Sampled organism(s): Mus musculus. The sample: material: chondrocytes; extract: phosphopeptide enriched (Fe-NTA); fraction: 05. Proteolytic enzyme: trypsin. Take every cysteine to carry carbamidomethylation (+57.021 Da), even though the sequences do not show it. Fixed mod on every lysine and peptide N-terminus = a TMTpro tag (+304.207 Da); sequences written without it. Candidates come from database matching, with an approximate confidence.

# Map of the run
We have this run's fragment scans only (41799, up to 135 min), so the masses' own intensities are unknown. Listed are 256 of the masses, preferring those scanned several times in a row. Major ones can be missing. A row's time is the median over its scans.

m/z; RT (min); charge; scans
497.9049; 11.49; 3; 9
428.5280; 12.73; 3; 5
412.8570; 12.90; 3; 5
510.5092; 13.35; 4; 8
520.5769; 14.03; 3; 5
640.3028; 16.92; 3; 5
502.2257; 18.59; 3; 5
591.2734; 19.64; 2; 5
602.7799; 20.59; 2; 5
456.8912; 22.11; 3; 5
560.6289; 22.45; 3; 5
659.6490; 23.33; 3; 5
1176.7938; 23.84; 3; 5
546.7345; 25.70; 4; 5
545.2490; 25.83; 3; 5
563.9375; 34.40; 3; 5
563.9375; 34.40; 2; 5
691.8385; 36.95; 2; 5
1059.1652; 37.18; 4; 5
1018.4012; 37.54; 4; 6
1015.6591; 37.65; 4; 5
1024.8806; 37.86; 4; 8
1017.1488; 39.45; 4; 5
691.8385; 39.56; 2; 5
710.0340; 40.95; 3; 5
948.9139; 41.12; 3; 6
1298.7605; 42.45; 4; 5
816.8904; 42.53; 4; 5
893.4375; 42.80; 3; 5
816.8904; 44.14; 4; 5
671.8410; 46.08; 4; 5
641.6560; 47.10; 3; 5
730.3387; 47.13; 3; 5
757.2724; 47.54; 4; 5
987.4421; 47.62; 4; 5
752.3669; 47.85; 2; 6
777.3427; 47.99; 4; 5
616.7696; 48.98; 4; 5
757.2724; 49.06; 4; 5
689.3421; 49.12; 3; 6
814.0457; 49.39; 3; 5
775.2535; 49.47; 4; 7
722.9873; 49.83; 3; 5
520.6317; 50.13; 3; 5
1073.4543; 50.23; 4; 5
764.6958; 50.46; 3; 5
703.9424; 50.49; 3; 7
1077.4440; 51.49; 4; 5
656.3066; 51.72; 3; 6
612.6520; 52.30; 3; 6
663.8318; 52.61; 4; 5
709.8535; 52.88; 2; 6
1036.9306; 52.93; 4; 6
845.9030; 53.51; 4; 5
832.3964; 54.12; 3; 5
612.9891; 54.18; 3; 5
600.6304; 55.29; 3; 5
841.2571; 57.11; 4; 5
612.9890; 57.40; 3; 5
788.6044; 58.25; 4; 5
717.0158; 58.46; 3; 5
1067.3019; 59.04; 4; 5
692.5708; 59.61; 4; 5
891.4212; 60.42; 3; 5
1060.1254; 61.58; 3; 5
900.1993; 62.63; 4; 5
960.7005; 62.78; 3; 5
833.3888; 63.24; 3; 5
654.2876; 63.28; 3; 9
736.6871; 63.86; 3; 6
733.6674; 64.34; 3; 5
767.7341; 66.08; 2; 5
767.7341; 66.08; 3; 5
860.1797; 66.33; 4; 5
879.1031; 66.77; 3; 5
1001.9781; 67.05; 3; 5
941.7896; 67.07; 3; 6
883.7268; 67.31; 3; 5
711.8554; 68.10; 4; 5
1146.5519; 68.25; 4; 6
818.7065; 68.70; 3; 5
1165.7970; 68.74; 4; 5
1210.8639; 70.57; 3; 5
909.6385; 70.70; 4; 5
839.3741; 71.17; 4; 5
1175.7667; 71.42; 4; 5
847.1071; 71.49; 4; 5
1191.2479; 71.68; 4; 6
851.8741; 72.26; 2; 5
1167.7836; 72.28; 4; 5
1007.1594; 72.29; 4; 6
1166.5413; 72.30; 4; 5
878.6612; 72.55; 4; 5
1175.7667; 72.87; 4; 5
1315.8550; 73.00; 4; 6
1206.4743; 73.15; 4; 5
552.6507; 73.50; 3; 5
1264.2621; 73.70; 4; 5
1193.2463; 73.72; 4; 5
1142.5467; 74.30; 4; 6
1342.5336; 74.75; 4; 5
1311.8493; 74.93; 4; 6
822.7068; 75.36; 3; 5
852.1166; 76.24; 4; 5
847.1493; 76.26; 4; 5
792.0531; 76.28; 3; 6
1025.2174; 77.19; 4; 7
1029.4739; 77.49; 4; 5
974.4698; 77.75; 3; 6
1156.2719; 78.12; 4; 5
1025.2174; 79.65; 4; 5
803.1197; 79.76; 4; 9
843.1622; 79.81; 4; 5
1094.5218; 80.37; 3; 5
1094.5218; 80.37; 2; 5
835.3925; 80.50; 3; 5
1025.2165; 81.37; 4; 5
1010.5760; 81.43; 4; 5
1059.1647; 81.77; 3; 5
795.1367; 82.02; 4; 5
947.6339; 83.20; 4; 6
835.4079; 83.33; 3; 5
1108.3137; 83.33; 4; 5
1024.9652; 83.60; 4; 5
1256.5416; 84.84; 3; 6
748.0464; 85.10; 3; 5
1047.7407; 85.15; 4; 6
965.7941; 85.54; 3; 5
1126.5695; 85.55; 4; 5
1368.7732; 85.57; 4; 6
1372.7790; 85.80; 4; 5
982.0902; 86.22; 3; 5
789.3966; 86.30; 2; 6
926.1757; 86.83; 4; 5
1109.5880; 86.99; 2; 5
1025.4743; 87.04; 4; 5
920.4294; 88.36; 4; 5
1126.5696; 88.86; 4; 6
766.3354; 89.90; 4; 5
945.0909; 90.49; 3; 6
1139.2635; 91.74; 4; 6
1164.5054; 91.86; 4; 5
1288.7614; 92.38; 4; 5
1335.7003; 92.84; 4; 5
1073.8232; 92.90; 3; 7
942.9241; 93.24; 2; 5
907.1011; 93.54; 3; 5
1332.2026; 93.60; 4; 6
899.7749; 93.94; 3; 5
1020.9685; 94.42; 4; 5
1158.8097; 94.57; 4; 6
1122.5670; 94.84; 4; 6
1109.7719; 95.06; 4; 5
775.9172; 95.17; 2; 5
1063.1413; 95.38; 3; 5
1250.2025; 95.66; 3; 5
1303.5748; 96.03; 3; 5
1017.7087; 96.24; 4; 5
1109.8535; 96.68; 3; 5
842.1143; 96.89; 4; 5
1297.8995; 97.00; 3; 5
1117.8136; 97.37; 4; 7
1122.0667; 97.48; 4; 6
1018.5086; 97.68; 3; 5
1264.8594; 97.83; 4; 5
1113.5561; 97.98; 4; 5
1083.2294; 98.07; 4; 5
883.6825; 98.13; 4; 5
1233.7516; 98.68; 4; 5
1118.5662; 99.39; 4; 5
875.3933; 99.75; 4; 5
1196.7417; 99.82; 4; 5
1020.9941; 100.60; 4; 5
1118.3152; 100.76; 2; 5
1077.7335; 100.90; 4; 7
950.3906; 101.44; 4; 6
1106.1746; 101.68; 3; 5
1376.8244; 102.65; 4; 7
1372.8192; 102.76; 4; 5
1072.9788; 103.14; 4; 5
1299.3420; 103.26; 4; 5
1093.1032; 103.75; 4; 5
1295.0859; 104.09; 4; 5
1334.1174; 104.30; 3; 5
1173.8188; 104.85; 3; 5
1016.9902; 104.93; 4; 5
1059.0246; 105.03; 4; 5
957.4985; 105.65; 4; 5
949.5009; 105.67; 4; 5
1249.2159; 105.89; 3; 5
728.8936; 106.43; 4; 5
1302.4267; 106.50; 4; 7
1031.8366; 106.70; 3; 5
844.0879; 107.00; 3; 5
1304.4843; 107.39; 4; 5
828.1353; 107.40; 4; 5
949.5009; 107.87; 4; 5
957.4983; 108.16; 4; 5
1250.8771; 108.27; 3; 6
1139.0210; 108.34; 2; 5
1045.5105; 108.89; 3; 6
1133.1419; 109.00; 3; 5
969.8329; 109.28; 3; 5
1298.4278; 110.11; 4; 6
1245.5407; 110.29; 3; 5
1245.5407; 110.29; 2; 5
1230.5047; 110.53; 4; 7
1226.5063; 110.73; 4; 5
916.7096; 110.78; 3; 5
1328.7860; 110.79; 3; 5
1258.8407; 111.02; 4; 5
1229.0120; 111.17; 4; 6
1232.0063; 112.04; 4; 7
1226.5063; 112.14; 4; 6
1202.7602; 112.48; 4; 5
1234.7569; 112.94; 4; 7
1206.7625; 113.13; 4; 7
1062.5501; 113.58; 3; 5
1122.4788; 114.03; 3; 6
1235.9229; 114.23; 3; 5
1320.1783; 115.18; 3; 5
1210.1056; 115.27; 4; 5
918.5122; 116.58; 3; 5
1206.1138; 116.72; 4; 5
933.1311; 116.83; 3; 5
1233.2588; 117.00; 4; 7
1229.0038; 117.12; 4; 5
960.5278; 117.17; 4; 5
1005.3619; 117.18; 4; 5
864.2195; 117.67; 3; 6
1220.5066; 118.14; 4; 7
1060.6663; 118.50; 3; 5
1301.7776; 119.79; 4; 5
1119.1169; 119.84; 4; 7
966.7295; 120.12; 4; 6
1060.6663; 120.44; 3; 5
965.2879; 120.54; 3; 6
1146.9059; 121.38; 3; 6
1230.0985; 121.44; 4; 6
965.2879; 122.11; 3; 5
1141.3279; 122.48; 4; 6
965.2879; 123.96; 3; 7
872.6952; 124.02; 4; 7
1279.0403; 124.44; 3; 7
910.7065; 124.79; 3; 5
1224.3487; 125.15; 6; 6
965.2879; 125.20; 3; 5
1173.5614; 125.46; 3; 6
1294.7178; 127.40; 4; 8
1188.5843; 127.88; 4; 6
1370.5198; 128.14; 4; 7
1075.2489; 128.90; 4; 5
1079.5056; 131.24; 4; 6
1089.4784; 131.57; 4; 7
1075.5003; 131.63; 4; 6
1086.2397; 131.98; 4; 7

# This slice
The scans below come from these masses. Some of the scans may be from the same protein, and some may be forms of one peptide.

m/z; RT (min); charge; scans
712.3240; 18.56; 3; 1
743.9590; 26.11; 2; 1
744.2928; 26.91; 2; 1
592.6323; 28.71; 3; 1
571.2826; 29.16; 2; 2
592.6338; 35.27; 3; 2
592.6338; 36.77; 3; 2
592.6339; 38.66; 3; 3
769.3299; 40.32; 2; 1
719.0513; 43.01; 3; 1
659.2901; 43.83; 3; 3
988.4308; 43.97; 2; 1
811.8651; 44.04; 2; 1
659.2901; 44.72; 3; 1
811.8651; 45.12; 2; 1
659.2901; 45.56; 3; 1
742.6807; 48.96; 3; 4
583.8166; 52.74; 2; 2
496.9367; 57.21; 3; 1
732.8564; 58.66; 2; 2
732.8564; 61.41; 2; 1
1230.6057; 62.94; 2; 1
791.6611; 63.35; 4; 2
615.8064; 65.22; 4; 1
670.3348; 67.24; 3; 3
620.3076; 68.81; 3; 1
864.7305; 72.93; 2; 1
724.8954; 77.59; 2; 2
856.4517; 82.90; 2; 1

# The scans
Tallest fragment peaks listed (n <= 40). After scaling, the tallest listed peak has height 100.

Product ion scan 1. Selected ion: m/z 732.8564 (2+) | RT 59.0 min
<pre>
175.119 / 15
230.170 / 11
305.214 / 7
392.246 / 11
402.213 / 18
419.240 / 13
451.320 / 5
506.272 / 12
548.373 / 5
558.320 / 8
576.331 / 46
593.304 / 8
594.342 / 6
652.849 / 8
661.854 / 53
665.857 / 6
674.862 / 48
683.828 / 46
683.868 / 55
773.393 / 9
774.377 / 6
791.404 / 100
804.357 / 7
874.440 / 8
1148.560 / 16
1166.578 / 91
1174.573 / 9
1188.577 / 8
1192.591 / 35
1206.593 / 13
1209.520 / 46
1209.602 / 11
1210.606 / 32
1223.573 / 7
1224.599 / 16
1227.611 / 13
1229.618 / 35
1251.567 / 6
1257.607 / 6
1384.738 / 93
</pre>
Fragment matches:
y1 +R	175.119
y3 +PF	419.240
y4 +S	506.272
y5 +S	593.304
y7 +PT	791.404
b1 +S	392.246
y3-NH3	402.213
y7-H2O	773.393
y7-NH3	774.377
y8-H3PO4	874.440
b3-H3PO4	576.331
parent-H3PO4++	683.868
whole tag	305.214
Interpretation: STT[Phospho]PTSSPFR (strong); ST[Phospho]TPTSSPFR (very weak)
Protein: Protein PRRC2C (Prrc2c, Q3TLH4)

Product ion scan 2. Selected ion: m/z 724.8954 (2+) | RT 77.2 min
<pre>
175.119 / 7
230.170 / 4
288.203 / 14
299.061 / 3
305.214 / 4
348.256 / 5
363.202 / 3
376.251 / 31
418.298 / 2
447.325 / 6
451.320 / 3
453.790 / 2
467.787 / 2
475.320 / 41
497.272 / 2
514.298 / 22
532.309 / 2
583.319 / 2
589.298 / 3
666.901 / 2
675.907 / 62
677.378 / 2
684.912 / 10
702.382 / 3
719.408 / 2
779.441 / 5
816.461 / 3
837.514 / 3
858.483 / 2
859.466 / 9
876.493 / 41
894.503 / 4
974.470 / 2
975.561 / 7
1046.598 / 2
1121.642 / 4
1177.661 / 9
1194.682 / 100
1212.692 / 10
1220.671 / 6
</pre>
Fragment matches:
y1 +R	175.119
y2 +L	288.203
y4 +PE	514.298
y8	974.470
b1 +A	376.251
b2 +V	475.320
y4-NH3	497.272
y5-H3PO4	583.319
y7-H3PO4	779.441
y8-H3PO4	876.493
y9-H3PO4	975.561
b6-H3PO4	837.514
a1	348.256
a2	447.325
parent-H3PO4++	675.907
whole tag	305.214
Interpretation: AVPPVS[Phospho]PELR (very strong)
Protein: Chromosome alignment-maintaining phosphoprotein 1 (Champ1, Q8K327)

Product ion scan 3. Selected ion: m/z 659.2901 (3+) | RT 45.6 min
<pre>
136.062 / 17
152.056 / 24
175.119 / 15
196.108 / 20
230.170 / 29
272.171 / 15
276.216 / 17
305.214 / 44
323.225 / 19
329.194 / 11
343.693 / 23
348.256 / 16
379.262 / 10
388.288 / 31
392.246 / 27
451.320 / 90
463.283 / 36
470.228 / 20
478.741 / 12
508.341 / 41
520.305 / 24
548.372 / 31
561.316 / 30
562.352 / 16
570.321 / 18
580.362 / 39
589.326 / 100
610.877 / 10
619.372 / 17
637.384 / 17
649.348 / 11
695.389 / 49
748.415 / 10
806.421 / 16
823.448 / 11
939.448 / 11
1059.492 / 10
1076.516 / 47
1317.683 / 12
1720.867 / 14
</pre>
Fragment matches:
y1 +K	451.320
y2 +E	580.362
y3 +D	695.389
y4 +Q	823.448
b1 +S	392.246
b2 +A	463.283
b3 +G	520.305
y2-H2O	562.352
y4-NH3	806.421
b4-H3PO4	589.326
whole tag	305.214
Interpretation: SAGS[Phospho]PS[Phospho]SDQDEK (weak); SAGS[Phospho]PSS[Phospho]DQDEK (weak)
Protein: Protein PRRC2C (Prrc2c, Q3TLH4)

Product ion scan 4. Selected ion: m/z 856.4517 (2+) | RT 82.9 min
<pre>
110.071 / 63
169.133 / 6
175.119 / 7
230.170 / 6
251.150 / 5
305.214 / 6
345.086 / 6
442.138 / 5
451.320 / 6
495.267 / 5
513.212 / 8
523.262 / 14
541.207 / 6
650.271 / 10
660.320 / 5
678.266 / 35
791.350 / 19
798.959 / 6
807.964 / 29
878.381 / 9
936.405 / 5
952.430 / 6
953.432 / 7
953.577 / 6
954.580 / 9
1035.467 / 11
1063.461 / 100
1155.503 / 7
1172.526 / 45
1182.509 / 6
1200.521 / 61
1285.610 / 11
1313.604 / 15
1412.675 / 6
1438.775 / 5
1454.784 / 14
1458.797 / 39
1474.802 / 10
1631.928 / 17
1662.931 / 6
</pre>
Fragment matches:
y1 +R	175.119
y9	953.577
whole tag	305.214
Interpretation: TGS[Phospho]EPTLSPALVR (weak); T[Phospho]GSEPTLSPALVR (very weak)
Protein: Breast cancer anti-estrogen resistance protein 3 homolog (Bcar3, Q9QZK2), if the peptide is right

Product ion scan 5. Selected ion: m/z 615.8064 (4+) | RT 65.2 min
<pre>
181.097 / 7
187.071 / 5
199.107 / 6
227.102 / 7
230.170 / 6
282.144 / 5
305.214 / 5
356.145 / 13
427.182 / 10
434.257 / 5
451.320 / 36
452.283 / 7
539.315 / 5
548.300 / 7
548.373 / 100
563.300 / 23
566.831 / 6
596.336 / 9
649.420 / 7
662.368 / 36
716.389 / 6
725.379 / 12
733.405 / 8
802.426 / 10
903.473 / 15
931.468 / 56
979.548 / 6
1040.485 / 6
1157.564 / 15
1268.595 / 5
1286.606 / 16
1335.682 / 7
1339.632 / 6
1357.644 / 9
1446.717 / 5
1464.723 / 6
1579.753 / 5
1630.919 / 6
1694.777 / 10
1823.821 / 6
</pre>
Fragment matches:
y1 +K	451.320
y2 +P	548.373
y3 +T	649.420
y11++	716.389
b1 +E	434.257
b2 +E	563.300
b3 +V	662.368
b4 +A	733.405
b5-H3PO4	802.426
b6-H3PO4	931.468
b8-H3PO4	1157.564
b9-H3PO4	1286.606
b10-H3PO4	1357.644
int. PT-H2O	181.097
int. PT	199.107
int. EP	227.102
int. EPE	356.145
int. PEEA	427.182
whole tag	305.214
Interpretation: EEVAS[Phospho]EPEEAASPTTPK (strong); EEVASEPEEAAS[Phospho]PTTPK (very weak)
Protein: Nucleolar protein 56 (Nop56, Q9D6Z1)

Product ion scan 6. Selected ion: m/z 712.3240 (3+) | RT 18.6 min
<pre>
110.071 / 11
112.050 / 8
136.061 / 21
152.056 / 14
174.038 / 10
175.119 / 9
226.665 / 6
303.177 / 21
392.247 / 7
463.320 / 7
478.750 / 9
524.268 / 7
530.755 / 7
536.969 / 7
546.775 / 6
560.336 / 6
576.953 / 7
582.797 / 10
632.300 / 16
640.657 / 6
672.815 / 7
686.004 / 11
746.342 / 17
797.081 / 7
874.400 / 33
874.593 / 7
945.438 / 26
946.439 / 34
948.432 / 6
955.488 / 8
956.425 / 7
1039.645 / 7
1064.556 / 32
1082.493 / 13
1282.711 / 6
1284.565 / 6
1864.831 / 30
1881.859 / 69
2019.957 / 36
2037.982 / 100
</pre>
Fragment matches:
y1 +R	175.119
y2 +Q	303.177
y5 +AEE	632.300
y6 +N	746.342
y7 +Q	874.400
y8 +A	945.438
y9 +H	1082.493
b1 +S	392.247
b3-H3PO4	560.336
b7-H3PO4	955.488
b8-H3PO4++	546.775
a2	463.320
immonium H	110.071
Interpretation: SVS[Phospho]HGSNHAQNAEEQR (strong); SVSHGS[Phospho]NHAQNAEEQR (very weak)
Protein: Protein PRRC2C (Prrc2c, Q3TLH4)

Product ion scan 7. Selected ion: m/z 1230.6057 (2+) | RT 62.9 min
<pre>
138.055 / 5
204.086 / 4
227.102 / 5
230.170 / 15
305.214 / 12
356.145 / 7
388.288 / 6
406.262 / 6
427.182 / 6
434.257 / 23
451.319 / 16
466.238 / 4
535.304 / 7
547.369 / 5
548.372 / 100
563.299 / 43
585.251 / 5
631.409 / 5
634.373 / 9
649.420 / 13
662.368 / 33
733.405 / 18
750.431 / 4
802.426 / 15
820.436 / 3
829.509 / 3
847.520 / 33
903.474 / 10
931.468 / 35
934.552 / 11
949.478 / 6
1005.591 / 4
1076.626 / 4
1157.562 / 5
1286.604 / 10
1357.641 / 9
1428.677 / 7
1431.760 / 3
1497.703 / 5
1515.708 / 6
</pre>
Same neutral mass as scan 5, in a different charge state, but 2 min earlier. The peaks in common include scan 5's b1, b2, b3, b4, y1, y2 and y3.
Fragment matches:
y1 +K	451.319
y2 +P	548.372
y3 +T	649.420
y5 +PT	847.520
y6 +S	934.552
y7 +A	1005.591
y8 +A	1076.626
y11 +PEE	1431.760
b1 +E	434.257
b2 +E	563.299
b3 +V	662.368
b4 +A	733.405
y3-H2O	631.409
y5-H2O	829.509
b5-H3PO4	802.426
b6-H3PO4	931.468
b8-H3PO4	1157.562
b9-H3PO4	1286.604
b10-H3PO4	1357.641
b11-H3PO4	1428.677
b12-H3PO4	1515.708
a1	406.262
a2	535.304
a3	634.373
int. EP	227.102
int. EPE	356.145
int. PEEA	427.182
int. PEEAAS	585.251
whole tag	305.214
Interpretation: EEVAS[Phospho]EPEEAASPTTPK (very strong)
Protein: Nucleolar protein 56 (Nop56, Q9D6Z1)

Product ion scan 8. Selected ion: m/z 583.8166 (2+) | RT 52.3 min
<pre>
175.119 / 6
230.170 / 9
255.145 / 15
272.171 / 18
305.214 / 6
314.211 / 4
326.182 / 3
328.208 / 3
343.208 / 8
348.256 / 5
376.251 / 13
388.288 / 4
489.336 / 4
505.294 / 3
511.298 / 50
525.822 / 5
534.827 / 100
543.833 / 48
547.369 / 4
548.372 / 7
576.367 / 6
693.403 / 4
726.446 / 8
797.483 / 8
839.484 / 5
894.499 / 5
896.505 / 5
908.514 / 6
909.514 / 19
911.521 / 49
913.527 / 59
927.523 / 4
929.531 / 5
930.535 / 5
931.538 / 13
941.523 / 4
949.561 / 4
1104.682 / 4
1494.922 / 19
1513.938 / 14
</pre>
Fragment matches:
y1 +R	175.119
y2 +P	272.171
y3 +A	343.208
y5 +PA	511.298
b1 +A	376.251
b2 +L	489.336
y2-NH3	255.145
y3-NH3	326.182
y7-H3PO4	693.403
b5-H3PO4	726.446
b6-H3PO4	797.483
a1	348.256
parent-H3PO4++	534.827
whole tag	305.214
Interpretation: ALS[Phospho]PAAPR (very strong)
Protein: GAS2-like protein 1 (Gas2l1, Q8JZP9)

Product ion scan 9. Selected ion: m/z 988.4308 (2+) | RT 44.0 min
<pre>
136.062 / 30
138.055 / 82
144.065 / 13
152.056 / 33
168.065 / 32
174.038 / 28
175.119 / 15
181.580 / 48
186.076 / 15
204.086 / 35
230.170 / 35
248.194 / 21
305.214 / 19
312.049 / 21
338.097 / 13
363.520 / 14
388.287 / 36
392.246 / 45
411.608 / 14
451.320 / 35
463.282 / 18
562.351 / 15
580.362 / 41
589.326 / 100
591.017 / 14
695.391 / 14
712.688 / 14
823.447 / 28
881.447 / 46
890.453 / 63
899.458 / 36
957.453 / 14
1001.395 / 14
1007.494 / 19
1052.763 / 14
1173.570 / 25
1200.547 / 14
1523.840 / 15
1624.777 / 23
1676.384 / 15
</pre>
Fragment matches:
y1 +K	451.320
y2 +E	580.362
y3 +D	695.391
y4 +Q	823.447
b1 +S	392.246
b2 +A	463.282
y2-H2O	562.351
y6-H3PO4	1007.494
b4-H3PO4	589.326
whole tag	305.214
Interpretation: SAGS[Phospho]PSS[Phospho]DQDEK (strong); SAGS[Phospho]PS[Phospho]SDQDEK (very weak); SAGSPS[Phospho]S[Phospho]DQDEK (very weak)
Protein: Protein PRRC2C (Prrc2c, Q3TLH4)

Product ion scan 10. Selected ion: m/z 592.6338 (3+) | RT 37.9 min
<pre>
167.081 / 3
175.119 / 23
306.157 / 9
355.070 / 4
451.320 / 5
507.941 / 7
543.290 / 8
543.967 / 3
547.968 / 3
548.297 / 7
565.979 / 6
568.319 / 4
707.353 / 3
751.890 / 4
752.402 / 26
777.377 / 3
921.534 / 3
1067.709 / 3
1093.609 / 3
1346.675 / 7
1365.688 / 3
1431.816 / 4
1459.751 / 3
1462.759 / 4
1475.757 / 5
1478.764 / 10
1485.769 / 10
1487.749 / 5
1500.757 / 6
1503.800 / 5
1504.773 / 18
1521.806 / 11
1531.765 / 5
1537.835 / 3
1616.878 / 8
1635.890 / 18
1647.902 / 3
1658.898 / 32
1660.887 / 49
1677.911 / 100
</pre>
Fragment matches:
y1 +R	175.119
y5	543.290
b7-H3PO4++	568.319
b11-H3PO4	1503.800
b11-H3PO4++	752.402
Interpretation: RSFSS[Phospho]QRPGVDR (very weak); RS[Phospho]FSSQRPGVDR (very weak); RSFS[Phospho]SQRPGVDR (very weak)
Protein: Protein PRRC2C (Prrc2c, Q3TLH4), if the peptide is right

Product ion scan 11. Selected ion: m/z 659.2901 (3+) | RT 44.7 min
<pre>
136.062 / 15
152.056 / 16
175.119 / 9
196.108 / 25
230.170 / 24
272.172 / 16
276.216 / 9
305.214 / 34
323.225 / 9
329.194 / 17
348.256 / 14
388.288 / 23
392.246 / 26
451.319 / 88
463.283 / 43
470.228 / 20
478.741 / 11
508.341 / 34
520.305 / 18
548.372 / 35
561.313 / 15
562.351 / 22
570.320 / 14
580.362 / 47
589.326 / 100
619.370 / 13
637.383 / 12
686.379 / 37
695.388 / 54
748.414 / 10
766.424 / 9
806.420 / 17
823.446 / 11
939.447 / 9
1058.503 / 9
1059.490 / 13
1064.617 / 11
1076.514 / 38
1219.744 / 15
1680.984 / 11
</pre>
Same neutral mass as scan 9, in a different charge state. Recurring here: that scan's b1, b2, y1, y2, y3 and y4.
Fragment matches:
y1 +K	451.319
y2 +E	580.362
y3 +D	695.388
y4 +Q	823.446
b1 +S	392.246
b2 +A	463.283
b3 +G	520.305
y2-H2O	562.351
y4-NH3	806.420
b4-H3PO4	589.326
b5-H3PO4	686.379
whole tag	305.214
Interpretation: SAGS[Phospho]PSS[Phospho]DQDEK (weak); SAGS[Phospho]PS[Phospho]SDQDEK (weak)
Protein: Protein PRRC2C (Prrc2c, Q3TLH4)

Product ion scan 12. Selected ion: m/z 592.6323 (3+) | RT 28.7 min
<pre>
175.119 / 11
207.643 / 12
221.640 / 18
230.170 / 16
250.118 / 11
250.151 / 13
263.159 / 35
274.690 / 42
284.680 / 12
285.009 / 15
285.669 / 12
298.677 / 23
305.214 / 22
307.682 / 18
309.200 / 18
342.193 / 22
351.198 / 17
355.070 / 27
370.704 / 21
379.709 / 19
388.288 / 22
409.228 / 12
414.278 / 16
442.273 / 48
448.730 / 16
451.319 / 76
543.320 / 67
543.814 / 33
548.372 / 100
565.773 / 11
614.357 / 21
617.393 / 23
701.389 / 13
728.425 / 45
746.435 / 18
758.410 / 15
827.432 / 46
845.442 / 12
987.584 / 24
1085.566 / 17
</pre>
Fragment matches:
y1 +K	451.319
y2 +P	548.372
y2++	274.690
b1 +H	442.273
b1++	221.640
b2 +T	543.320
b3 +A	614.357
b3++	307.682
b4 +S	701.389
b4++	351.198
b5 +G	758.410
b5++	379.709
b6 +S	845.442
y3-H3PO4	617.393
y3-H3PO4++	309.200
y4-H3PO4	746.435
b2-H2O++	263.159
b3-H2O++	298.677
b4-H2O++	342.193
b5-H2O++	370.704
b6-H2O	827.432
b9-H3PO4++	565.773
a1	414.278
whole tag	305.214
Interpretation: HTASGSSES[Phospho]PK (very strong)
Protein: Chromosome alignment-maintaining phosphoprotein 1 (Champ1, Q8K327)

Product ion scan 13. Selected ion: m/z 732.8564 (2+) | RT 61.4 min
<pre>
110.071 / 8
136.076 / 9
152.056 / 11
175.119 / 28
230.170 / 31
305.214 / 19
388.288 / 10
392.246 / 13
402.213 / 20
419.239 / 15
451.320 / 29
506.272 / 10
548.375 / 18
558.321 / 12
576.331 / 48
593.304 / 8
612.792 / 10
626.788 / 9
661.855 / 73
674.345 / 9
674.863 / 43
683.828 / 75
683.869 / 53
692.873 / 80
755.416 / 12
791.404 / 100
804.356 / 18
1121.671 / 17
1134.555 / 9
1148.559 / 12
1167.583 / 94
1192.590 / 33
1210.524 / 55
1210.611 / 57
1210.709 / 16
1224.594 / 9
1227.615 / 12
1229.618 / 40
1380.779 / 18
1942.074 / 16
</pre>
The same precursor as scan 1, but 2 min later. Recurring here: scan 1's b1, y1, y3, y4, y5 and y7.
Fragment matches:
y1 +R	175.119
y3 +PF	419.239
y4 +S	506.272
y5 +S	593.304
y7 +PT	791.404
b1 +S	392.246
y3-NH3	402.213
b3-H3PO4	576.331
parent-H3PO4++	683.869
whole tag	305.214
Interpretation: STT[Phospho]PTSSPFR (moderate); ST[Phospho]TPTSSPFR (very weak)
Protein: Protein PRRC2C (Prrc2c, Q3TLH4)

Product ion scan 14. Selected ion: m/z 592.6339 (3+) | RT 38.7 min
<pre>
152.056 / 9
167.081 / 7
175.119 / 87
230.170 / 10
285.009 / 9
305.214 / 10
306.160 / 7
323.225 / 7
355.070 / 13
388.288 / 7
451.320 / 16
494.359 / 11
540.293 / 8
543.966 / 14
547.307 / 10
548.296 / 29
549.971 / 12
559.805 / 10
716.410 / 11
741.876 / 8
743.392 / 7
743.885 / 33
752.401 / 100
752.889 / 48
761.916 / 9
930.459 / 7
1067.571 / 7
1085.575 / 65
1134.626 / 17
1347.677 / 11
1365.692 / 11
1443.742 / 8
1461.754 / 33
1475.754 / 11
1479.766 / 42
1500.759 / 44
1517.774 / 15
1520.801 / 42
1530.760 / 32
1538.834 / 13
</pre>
Fragment matches:
y1 +R	175.119
b10++	743.885
b11-H3PO4++	752.401
whole tag	305.214
Interpretation: RSFSS[Phospho]QRPGVDR (very weak); RS[Phospho]FSSQRPGVDR (very weak); RSFS[Phospho]SQRPGVDR (very weak)
Protein: Protein PRRC2C (Prrc2c, Q3TLH4), if the peptide is right

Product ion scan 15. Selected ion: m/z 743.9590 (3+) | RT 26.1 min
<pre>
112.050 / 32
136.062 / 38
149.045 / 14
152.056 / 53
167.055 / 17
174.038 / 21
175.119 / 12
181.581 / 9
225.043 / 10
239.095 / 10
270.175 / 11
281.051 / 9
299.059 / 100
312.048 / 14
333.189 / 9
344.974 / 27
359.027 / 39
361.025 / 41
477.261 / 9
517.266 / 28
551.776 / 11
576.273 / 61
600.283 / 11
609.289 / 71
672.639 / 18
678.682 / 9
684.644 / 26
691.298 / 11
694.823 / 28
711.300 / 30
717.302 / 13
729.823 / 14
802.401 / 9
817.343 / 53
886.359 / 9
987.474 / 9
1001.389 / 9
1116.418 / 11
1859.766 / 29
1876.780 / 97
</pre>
Fragment matches:
y1 +R	175.119
y3 +AS	333.189
y6 +GGE	576.273
y7 +D	691.298
b2 +GD	477.261
b7++	517.266
y9-H3PO4	817.343
b5-NH3	802.401
b8-H3PO4++	551.776
b9-H3PO4++	609.289
parent-H3PO4+++	711.300
Interpretation: GDRGEVDS[Phospho]N[Deamidated]GS[Phospho]DGGEASR (strong)
Protein: Lysine-specific demethylase 3B (Kdm3b, Q6ZPY7)

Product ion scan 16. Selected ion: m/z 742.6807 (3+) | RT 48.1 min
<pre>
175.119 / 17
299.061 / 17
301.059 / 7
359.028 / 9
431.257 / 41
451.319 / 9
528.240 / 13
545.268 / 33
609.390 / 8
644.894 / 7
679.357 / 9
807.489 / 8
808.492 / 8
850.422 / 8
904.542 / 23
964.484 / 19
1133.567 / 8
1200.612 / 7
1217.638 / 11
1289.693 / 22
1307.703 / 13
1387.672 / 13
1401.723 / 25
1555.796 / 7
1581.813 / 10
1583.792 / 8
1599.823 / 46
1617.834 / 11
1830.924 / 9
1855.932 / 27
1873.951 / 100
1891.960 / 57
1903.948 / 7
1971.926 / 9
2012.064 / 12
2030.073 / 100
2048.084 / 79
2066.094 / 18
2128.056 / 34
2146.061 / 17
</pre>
Fragment matches:
y1 +R	175.119
y5	545.268
y5-NH3	528.240
y10-H3PO4	964.484
y12-H3PO4	1217.638
y14-H3PO4	1401.723
y16-H3PO4	1599.823
b2-H3PO4	431.257
b11-H3PO4	1387.672
b13-H3PO4	1583.792
Interpretation: GS[Phospho]PTPSPRPGS[Phospho]PVPGSER (strong)
Protein: GAS2-like protein 1 (Gas2l1, Q8JZP9)

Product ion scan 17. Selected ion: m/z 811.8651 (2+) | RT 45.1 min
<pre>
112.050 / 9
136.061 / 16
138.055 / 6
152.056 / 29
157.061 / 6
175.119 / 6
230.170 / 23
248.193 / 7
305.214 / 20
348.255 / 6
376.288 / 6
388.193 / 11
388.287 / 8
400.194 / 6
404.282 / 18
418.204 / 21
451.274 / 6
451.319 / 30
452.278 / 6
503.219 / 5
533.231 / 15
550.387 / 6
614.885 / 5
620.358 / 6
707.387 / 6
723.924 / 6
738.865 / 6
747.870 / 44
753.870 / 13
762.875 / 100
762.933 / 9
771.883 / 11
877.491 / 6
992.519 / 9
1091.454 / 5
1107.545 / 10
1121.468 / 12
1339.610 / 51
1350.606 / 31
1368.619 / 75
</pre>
Fragment matches:
y1 +R	175.119
b1 +V	404.282
b3 +SE	620.358
b4 +S	707.387
b6 +VA	877.491
b7 +D	992.519
b8 +D	1107.545
y4-H3PO4	418.204
y5-H3PO4	533.231
y11-H3PO4	1121.468
a1	376.288
parent-H3PO4++	762.875
whole tag	305.214
Interpretation: VSESVADDSS[Phospho]SR (very weak); VSESVADDS[Phospho]SSR (very weak); VSESVADDSSS[Phospho]R (very weak)
Protein: Lysine-specific demethylase 3B (Kdm3b, Q6ZPY7)

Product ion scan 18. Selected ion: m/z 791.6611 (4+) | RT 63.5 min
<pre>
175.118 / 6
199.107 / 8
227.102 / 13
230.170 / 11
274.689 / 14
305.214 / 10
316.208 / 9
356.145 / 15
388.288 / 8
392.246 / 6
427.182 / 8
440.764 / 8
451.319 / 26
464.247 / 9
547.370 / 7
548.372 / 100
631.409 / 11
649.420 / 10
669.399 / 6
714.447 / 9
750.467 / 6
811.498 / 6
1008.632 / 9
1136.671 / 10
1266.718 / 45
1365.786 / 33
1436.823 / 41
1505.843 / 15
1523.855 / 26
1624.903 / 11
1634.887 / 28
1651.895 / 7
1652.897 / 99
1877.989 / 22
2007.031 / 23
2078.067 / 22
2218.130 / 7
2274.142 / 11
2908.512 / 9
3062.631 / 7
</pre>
Compared with scan 7, this peptide measures about 703.42 Da heavier. Shared peaks include scan 7's y1, y2 and y3. Moved by the same mass: scan 7's b2 to 1266.718 (b6 here), b3 to 1365.786 (b7 here), b4 to 1436.823 (b8 here).
Fragment matches:
y1 +K	451.319
y2 +P	548.372
y2++	274.689
y3 +T	649.420
y4 +T	750.467
b1 +S	392.246
b4 +SPK	1008.632
b6 +EE	1266.718
b7 +V	1365.786
b8 +A	1436.823
b9 +S	1523.855
b10 +E	1652.897
y3-H2O	631.409
y3-H2O++	316.208
b9-H2O	1505.843
b10-H2O	1634.887
a10	1624.903
int. PT	199.107
int. EP	227.102
int. EPE	356.145
int. PEEA	427.182
whole tag	305.214
Interpretation: SSPKEEVASEPEEAAS[Phospho]PTTPK (moderate); SSPKEEVASEPEEAASPTT[Phospho]PK (very weak)
Protein: Nucleolar protein 56 (Nop56, Q9D6Z1)

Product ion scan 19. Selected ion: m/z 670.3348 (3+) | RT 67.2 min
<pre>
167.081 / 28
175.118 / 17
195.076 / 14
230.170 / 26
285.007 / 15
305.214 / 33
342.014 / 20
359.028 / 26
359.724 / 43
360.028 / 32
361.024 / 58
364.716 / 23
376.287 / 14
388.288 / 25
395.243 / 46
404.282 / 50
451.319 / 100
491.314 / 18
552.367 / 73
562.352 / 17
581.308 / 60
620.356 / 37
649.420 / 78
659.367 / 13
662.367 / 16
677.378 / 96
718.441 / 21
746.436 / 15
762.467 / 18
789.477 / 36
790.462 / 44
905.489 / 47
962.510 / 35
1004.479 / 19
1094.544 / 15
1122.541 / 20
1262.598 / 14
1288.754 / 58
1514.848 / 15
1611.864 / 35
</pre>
Fragment matches:
y1 +K	451.319
y2 +T	552.367
y3 +P	649.420
b1 +V	404.282
b2 +S	491.314
b3 +E	620.356
b4 +G	677.378
b5 +L	790.462
b6 +D	905.489
b7 +G	962.510
b8 +C	1122.541
y4-H3PO4	718.441
y4-H3PO4++	359.724
y5-H3PO4	789.477
y5-H3PO4++	395.243
b4-H2O	659.367
b10-H3PO4	1262.598
a1	376.287
a5	762.467
a8	1094.544
whole tag	305.214
Interpretation: VSEGLDGCAS[Phospho]PTK (very strong)
Protein: Zinc finger protein 516 (Znf516, Q7TSH3)

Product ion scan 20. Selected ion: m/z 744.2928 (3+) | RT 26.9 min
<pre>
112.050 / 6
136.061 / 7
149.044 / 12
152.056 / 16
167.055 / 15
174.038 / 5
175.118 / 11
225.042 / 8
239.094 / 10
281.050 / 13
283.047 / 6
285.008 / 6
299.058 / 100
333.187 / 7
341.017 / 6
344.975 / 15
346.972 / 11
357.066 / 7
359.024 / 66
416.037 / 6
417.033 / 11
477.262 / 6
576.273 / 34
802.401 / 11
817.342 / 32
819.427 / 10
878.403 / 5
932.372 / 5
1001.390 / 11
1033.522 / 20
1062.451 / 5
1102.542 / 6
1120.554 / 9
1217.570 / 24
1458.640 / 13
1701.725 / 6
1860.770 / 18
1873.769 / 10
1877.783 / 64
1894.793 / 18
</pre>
Fragment matches:
y1 +R	175.118
y3 +AS	333.187
y6 +GGE	576.273
b2 +GD	477.262
b5 +RGE	819.427
b7 +VD	1033.522
y9-H3PO4	817.342
y10-H3PO4	932.372
b5-NH3	802.401
b8-H3PO4	1102.542
b9-H3PO4	1217.570
Interpretation: GDRGEVDS[Phospho]N[Deamidated]GS[Phospho]DGGEASR with an M+1 precursor (strong)
Protein: Lysine-specific demethylase 3B (Kdm3b, Q6ZPY7)

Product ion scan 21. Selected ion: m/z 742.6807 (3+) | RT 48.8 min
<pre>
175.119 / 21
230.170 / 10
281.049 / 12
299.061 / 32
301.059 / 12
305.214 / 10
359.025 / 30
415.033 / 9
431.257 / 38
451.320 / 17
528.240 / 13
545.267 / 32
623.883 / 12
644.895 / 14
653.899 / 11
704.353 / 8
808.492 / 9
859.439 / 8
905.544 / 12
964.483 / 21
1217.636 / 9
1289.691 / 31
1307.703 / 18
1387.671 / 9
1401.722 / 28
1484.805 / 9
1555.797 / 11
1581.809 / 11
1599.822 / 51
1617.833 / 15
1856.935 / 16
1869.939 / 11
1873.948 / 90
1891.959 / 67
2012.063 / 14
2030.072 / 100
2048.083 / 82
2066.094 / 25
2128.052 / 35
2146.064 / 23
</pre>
Fragment matches:
y1 +R	175.119
y5	545.267
y5-NH3	528.240
y10-H3PO4	964.483
y12-H3PO4	1217.636
y14-H3PO4	1401.722
y16-H3PO4	1599.822
b2-H3PO4	431.257
b11-H3PO4	1387.671
whole tag	305.214
Interpretation: GS[Phospho]PTPSPRPGS[Phospho]PVPGSER (moderate)
Protein: GAS2-like protein 1 (Gas2l1, Q8JZP9), if the peptide is right

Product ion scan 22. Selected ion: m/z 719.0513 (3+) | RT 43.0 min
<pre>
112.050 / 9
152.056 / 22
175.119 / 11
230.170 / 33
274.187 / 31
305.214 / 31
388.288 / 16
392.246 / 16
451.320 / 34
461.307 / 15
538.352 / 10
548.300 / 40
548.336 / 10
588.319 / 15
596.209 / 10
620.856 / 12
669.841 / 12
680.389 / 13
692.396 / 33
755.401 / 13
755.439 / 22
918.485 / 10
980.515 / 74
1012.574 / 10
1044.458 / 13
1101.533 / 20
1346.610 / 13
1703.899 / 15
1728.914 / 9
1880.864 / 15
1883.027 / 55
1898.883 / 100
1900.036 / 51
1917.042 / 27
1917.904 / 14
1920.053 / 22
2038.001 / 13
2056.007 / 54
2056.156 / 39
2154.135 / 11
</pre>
Fragment matches:
y1 +K	451.320
y2 +S	538.352
y4 +GC	755.401
y6 +PQ	980.515
y8++ +PK	755.439
b1 +S	392.246
b5++	588.319
b3-H3PO4	548.300
whole tag	305.214
Interpretation: SSS[Phospho]PKPQGCSK (moderate); SS[Phospho]SPKPQGCSK (very weak)
Protein: G patch domain-containing protein 8 (Gpatch8, A2A6A1)

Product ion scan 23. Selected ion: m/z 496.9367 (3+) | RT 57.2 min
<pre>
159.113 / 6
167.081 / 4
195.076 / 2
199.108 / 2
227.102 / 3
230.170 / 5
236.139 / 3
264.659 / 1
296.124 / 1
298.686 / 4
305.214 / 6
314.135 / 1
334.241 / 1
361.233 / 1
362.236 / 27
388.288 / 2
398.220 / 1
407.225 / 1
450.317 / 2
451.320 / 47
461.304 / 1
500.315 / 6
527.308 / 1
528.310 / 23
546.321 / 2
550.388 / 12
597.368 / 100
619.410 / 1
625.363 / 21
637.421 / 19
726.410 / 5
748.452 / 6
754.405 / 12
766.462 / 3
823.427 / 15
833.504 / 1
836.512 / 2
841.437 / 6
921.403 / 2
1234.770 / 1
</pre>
Fragment matches:
y1 +K	451.320
y2 +V	550.388
y3 +S	637.421
y4 +E	766.462
b1 +G	362.236
y3-H2O	619.410
y4-H2O	748.452
b3-H3PO4	528.310
b4-H3PO4	625.363
b5-H3PO4	754.405
b6-H3PO4	841.437
b6-H2O	921.403
a1	334.241
int. PE-CO	199.108
int. PE	227.102
int. PES-H2O	296.124
int. PES	314.135
whole tag	305.214
Interpretation: GPS[Phospho]PESVK (very strong)
Protein: Chromosome alignment-maintaining phosphoprotein 1 (Champ1, Q8K327)

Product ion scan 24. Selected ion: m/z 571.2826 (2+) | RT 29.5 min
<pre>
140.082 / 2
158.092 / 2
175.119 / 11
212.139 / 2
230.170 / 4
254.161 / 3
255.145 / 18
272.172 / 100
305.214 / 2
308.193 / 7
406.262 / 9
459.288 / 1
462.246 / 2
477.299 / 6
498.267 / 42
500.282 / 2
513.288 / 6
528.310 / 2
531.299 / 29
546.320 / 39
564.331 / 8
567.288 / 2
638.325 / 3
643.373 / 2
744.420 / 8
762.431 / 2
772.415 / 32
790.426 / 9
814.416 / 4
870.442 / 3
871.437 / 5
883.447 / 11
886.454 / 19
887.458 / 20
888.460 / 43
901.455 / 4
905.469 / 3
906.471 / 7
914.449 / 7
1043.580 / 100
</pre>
Fragment matches:
y1 +R	175.119
y2 +P	272.172
y4 +PE	498.267
b1 +T	406.262
b2 +A	477.299
y1-NH3	158.092
y2-H2O	254.161
y2-NH3	255.145
y5-H3PO4	567.288
y6-H3PO4	638.325
b2-H2O	459.288
b3-H3PO4	546.320
b4-H3PO4	643.373
b5-H3PO4	772.415
whole tag	305.214
Interpretation: TAS[Phospho]PEPR (very strong)
Protein: Chromosome alignment-maintaining phosphoprotein 1 (Champ1, Q8K327)

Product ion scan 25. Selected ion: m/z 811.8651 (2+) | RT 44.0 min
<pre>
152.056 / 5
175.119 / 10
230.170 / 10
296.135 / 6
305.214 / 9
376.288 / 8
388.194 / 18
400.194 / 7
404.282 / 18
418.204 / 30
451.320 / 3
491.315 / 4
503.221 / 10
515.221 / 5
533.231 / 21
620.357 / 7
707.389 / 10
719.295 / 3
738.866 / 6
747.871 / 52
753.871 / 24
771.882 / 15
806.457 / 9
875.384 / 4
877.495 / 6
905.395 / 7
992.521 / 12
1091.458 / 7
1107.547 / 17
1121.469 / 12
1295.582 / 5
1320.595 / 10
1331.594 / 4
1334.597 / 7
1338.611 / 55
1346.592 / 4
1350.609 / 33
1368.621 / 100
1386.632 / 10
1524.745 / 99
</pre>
Fragment matches:
y1 +R	175.119
b1 +V	404.282
b2 +S	491.315
b3 +E	620.357
b4 +S	707.389
b5 +V	806.457
b6 +A	877.495
b7 +D	992.521
b8 +D	1107.547
y4-H3PO4	418.204
y5-H3PO4	533.231
y7-H3PO4	719.295
y9-H3PO4	905.395
y11-H3PO4	1121.469
a1	376.288
whole tag	305.214
Interpretation: VSESVADDSS[Phospho]SR (weak); VSESVADDSSS[Phospho]R (very weak); VSESVADDS[Phospho]SSR (very weak)
Protein: Lysine-specific demethylase 3B (Kdm3b, Q6ZPY7)

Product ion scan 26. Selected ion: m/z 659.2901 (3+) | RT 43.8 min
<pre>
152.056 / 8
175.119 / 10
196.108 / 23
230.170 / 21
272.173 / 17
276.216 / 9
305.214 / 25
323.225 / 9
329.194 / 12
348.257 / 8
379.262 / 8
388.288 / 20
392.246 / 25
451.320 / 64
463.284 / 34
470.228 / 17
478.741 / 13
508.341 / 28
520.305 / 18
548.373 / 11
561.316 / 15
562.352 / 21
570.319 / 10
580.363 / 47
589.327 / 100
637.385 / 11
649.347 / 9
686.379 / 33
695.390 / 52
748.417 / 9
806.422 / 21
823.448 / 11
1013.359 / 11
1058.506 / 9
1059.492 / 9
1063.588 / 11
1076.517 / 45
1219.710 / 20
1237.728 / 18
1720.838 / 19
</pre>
Fragment matches:
y1 +K	451.320
y2 +E	580.363
y3 +D	695.390
y4 +Q	823.448
b1 +S	392.246
b2 +A	463.284
b3 +G	520.305
y2-H2O	562.352
y4-NH3	806.422
b4-H3PO4	589.327
b5-H3PO4	686.379
whole tag	305.214
Interpretation: SAGS[Phospho]PS[Phospho]SDQDEK (weak); SAGS[Phospho]PSS[Phospho]DQDEK (weak)
Protein: Protein PRRC2C (Prrc2c, Q3TLH4)

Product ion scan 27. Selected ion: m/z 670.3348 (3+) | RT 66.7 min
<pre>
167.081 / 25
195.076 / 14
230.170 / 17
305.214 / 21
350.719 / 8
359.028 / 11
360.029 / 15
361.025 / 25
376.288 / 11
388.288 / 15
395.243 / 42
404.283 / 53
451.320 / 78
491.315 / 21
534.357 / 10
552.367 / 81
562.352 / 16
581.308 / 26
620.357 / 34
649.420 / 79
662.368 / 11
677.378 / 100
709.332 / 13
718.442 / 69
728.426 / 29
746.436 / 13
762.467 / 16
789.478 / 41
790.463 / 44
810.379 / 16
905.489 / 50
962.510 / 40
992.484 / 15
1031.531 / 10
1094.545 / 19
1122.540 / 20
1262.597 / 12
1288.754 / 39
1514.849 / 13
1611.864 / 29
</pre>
The same precursor as scan 19. The peaks in common include scan 19's b4, b5, b6, b7, b8, y1, y2 and y3.
Fragment matches:
y1 +K	451.320
y2 +T	552.367
y3 +P	649.420
b1 +V	404.283
b2 +S	491.315
b3 +E	620.357
b4 +G	677.378
b5 +L	790.463
b6 +D	905.489
b7 +G	962.510
b8 +C	1122.540
y2-H2O	534.357
y4-H3PO4	718.442
y5-H3PO4	789.478
y5-H3PO4++	395.243
b10-H3PO4	1262.597
a1	376.288
a5	762.467
a8	1094.545
whole tag	305.214
Interpretation: VSEGLDGCAS[Phospho]PTK (very strong)
Protein: Zinc finger protein 516 (Znf516, Q7TSH3)

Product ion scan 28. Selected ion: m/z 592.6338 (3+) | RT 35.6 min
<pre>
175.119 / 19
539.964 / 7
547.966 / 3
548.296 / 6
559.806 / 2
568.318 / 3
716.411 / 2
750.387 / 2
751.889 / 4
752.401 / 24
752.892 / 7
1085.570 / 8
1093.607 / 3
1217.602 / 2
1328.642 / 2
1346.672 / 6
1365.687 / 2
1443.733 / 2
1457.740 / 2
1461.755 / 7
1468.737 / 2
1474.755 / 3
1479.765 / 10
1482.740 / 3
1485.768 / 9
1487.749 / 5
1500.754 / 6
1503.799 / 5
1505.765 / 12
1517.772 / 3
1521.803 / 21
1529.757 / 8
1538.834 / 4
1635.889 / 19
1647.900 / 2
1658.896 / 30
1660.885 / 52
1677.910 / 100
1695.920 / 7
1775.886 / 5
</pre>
Fragment matches:
y1 +R	175.119
y11-H3PO4	1217.602
b7-H3PO4++	568.318
b10-H2O	1468.737
b11-H3PO4	1503.799
b11-H3PO4++	752.401
parent	1775.886
Interpretation: RSFSS[Phospho]QRPGVDR (very weak); RS[Phospho]FSSQRPGVDR (very weak); RSFS[Phospho]SQRPGVDR (very weak)
Protein: Protein PRRC2C (Prrc2c, Q3TLH4)

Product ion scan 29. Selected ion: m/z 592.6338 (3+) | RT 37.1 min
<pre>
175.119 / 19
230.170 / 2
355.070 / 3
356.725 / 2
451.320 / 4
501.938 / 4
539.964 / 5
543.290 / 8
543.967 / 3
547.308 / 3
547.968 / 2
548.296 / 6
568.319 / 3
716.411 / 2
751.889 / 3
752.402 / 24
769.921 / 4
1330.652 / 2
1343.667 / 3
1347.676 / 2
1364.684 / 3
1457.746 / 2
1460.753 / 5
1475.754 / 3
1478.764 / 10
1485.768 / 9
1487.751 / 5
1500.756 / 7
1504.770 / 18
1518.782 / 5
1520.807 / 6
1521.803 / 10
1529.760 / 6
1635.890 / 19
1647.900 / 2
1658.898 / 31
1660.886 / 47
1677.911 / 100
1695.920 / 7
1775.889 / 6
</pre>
Fragment matches:
y1 +R	175.119
y5	543.290
b8	1330.652
b7-H3PO4++	568.319
b11-H3PO4++	752.402
parent	1775.889
Interpretation: RSFSS[Phospho]QRPGVDR (very weak); RS[Phospho]FSSQRPGVDR (very weak); RSFS[Phospho]SQRPGVDR (very weak)
Protein: Protein PRRC2C (Prrc2c, Q3TLH4)

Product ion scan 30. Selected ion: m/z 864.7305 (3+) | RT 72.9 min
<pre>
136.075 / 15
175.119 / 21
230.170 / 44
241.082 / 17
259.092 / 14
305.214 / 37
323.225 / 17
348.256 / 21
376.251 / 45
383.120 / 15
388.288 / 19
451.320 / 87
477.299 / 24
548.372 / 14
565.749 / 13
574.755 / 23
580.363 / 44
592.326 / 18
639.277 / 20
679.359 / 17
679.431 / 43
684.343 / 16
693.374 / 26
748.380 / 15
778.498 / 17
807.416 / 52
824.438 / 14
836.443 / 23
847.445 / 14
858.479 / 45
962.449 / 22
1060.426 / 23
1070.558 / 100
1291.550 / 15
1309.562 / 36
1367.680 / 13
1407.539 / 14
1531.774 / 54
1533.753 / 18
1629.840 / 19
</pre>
Fragment matches:
y1 +K	451.320
y2 +E	580.363
y3 +V	679.431
y4 +V	778.498
b2 +TA	477.299
b3 +D	592.326
b4 +S	679.359
b5-H3PO4	748.380
immonium Y	136.075
whole tag	305.214
Interpretation: TADSS[Phospho]SSEDEEEYVVEK (weak); TADSSS[Phospho]SEDEEEYVVEK (very weak); TADSSSS[Phospho]EDEEEYVVEK (very weak)
Protein: Chromobox protein homolog 5 (Cbx5, Q61686)

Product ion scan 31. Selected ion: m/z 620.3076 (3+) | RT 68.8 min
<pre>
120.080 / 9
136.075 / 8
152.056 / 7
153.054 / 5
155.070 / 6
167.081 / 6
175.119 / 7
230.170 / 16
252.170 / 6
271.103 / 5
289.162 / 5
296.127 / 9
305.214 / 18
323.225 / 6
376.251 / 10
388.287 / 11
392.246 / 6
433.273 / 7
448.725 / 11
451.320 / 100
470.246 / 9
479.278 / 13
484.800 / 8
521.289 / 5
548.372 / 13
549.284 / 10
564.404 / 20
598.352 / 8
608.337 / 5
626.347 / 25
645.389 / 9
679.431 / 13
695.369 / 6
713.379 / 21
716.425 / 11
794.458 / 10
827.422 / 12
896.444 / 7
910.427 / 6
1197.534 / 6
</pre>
Fragment matches:
y1 +K	451.320
y2 +I	564.404
y3 +D	679.431
y4 +D	794.458
b1 +S	392.246
b2 +S	479.278
b3 +F	626.347
b4 +S	713.379
b5 +N	827.422
b3-H2O	608.337
b4-H2O	695.369
b6-H3PO4	896.444
b9-H3PO4	1197.534
a3	598.352
immonium F	120.080
whole tag	305.214
Interpretation: SSFSNS[Phospho]ADDIK (very strong)
Protein: Chromobox protein homolog 5 (Cbx5, Q61686)

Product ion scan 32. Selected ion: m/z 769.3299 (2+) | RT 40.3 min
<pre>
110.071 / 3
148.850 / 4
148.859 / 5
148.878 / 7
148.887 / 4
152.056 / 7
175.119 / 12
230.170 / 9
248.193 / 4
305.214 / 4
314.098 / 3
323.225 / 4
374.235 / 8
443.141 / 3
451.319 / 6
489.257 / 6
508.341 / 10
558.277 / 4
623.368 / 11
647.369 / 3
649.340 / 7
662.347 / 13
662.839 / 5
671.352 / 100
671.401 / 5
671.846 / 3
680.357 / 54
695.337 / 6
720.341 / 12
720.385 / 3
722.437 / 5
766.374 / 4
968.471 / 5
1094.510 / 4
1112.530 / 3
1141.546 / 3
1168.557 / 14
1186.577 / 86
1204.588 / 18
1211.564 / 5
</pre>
Fragment matches:
y1 +R	175.119
y3 +WQ	489.257
y4-H3PO4	558.277
y5-H3PO4	695.337
y6-H3PO4	766.374
y8-H3PO4	968.471
b4-H3PO4	647.369
parent-H3PO4++	720.341
immonium H	110.071
whole tag	305.214
Interpretation: S[Phospho]TTAHS[Phospho]WQR (strong)
Protein: G patch domain-containing protein 8 (Gpatch8, A2A6A1)

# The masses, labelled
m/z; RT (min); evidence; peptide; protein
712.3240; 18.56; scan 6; SVS[Phospho]HGSNHAQNAEEQR (site uncertain); Prrc2c
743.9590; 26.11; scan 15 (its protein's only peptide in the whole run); GDRGEVDS[Phospho]N[Deamidated]GS[Phospho]DGGEASR; Kdm3b (rests on one peptide)
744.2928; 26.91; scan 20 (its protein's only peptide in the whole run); GDRGEVDS[Phospho]N[Deamidated]GS[Phospho]DGGEASR with an M+1 precursor; Kdm3b (rests on one peptide)
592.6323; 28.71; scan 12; HTASGSSES[Phospho]PK; Champ1
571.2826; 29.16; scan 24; TAS[Phospho]PEPR; Champ1
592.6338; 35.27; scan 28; RSFSS[Phospho]QRPGVDR (site uncertain); Prrc2c
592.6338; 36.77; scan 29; RSFSS[Phospho]QRPGVDR (site uncertain); Prrc2c
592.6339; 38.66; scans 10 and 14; RSFSS[Phospho]QRPGVDR (only a guess); Prrc2c, if the peptide is right
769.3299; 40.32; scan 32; S[Phospho]TTAHS[Phospho]WQR; Gpatch8
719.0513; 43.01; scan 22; SSS[Phospho]PKPQGCSK (site uncertain); Gpatch8
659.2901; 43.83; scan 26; SAGS[Phospho]PS[Phospho]SDQDEK (site uncertain); Prrc2c
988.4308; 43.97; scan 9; SAGS[Phospho]PSS[Phospho]DQDEK (site uncertain); Prrc2c
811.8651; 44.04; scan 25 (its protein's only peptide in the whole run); VSESVADDSS[Phospho]SR (site uncertain); Kdm3b (rests on one peptide)
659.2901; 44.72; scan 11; SAGS[Phospho]PSS[Phospho]DQDEK (site uncertain); Prrc2c
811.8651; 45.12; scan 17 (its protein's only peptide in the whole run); VSESVADDSS[Phospho]SR (site uncertain); Kdm3b (rests on one peptide)
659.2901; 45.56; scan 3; SAGS[Phospho]PS[Phospho]SDQDEK (site uncertain); Prrc2c
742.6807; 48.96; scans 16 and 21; GS[Phospho]PTPSPRPGS[Phospho]PVPGSER; Gas2l1
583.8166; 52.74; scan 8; ALS[Phospho]PAAPR; Gas2l1
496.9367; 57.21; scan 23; GPS[Phospho]PESVK; Champ1
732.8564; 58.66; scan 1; STT[Phospho]PTSSPFR (site uncertain); Prrc2c
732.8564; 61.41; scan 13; STT[Phospho]PTSSPFR (site uncertain); Prrc2c
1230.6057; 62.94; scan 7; EEVAS[Phospho]EPEEAASPTTPK; Nop56
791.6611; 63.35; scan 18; SSPKEEVASEPEEAAS[Phospho]PTTPK (site uncertain); Nop56
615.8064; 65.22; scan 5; EEVAS[Phospho]EPEEAASPTTPK (site uncertain); Nop56
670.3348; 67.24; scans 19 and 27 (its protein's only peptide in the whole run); VSEGLDGCAS[Phospho]PTK; Znf516 (rests on one peptide)
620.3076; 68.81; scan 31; SSFSNS[Phospho]ADDIK; Cbx5
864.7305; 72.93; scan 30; TADSS[Phospho]SSEDEEEYVVEK (site uncertain); Cbx5
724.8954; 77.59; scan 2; AVPPVS[Phospho]PELR; Champ1
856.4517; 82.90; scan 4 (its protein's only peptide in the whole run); TGS[Phospho]EPTLSPALVR (only a guess); Bcar3, if the peptide is right (rests on one peptide)

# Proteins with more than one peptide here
- Scans 1, 3, 6, 9, 11, 13, 26, 28 and 29: 4 peptides of Protein PRRC2C (Prrc2c, Q3TLH4). These scans cover residues 186-197, 899-914, 1513-1524 and 2632-2641 of its 2846 residues. Scans 10 and 14 may belong here too.
- Scans 2, 12, 23 and 24: 4 peptides of Chromosome alignment-maintaining phosphoprotein 1 (Champ1, Q8K327). These scans cover residues 202-209, 263-269, 400-409 and 489-499 of its 802 residues.
- Scans 5, 7 and 18: 2 peptides of Nucleolar protein 56 (Nop56, Q9D6Z1). These scans cover residues 528-548 of its 580 residues.
- Scans 8 and 16: 2 peptides of GAS2-like protein 1 (Gas2l1, Q8JZP9). These scans cover residues 296-313 and 480-487 of its 678 residues. Scan 21 may belong here too.
- Scans 15, 17, 20 and 25: 2 peptides of Lysine-specific demethylase 3B (Kdm3b, Q6ZPY7). These scans cover residues 305-322 and 544-555 of its 1762 residues.
- Scans 22 and 32: 2 peptides of G patch domain-containing protein 8 (Gpatch8, A2A6A1). These scans cover residues 437-447 and 980-988 of its 1505 residues.
- Scans 30 and 31: 2 peptides of Chromobox protein homolog 5 (Cbx5, Q61686). These scans cover residues 8-24 and 92-102 of its 191 residues.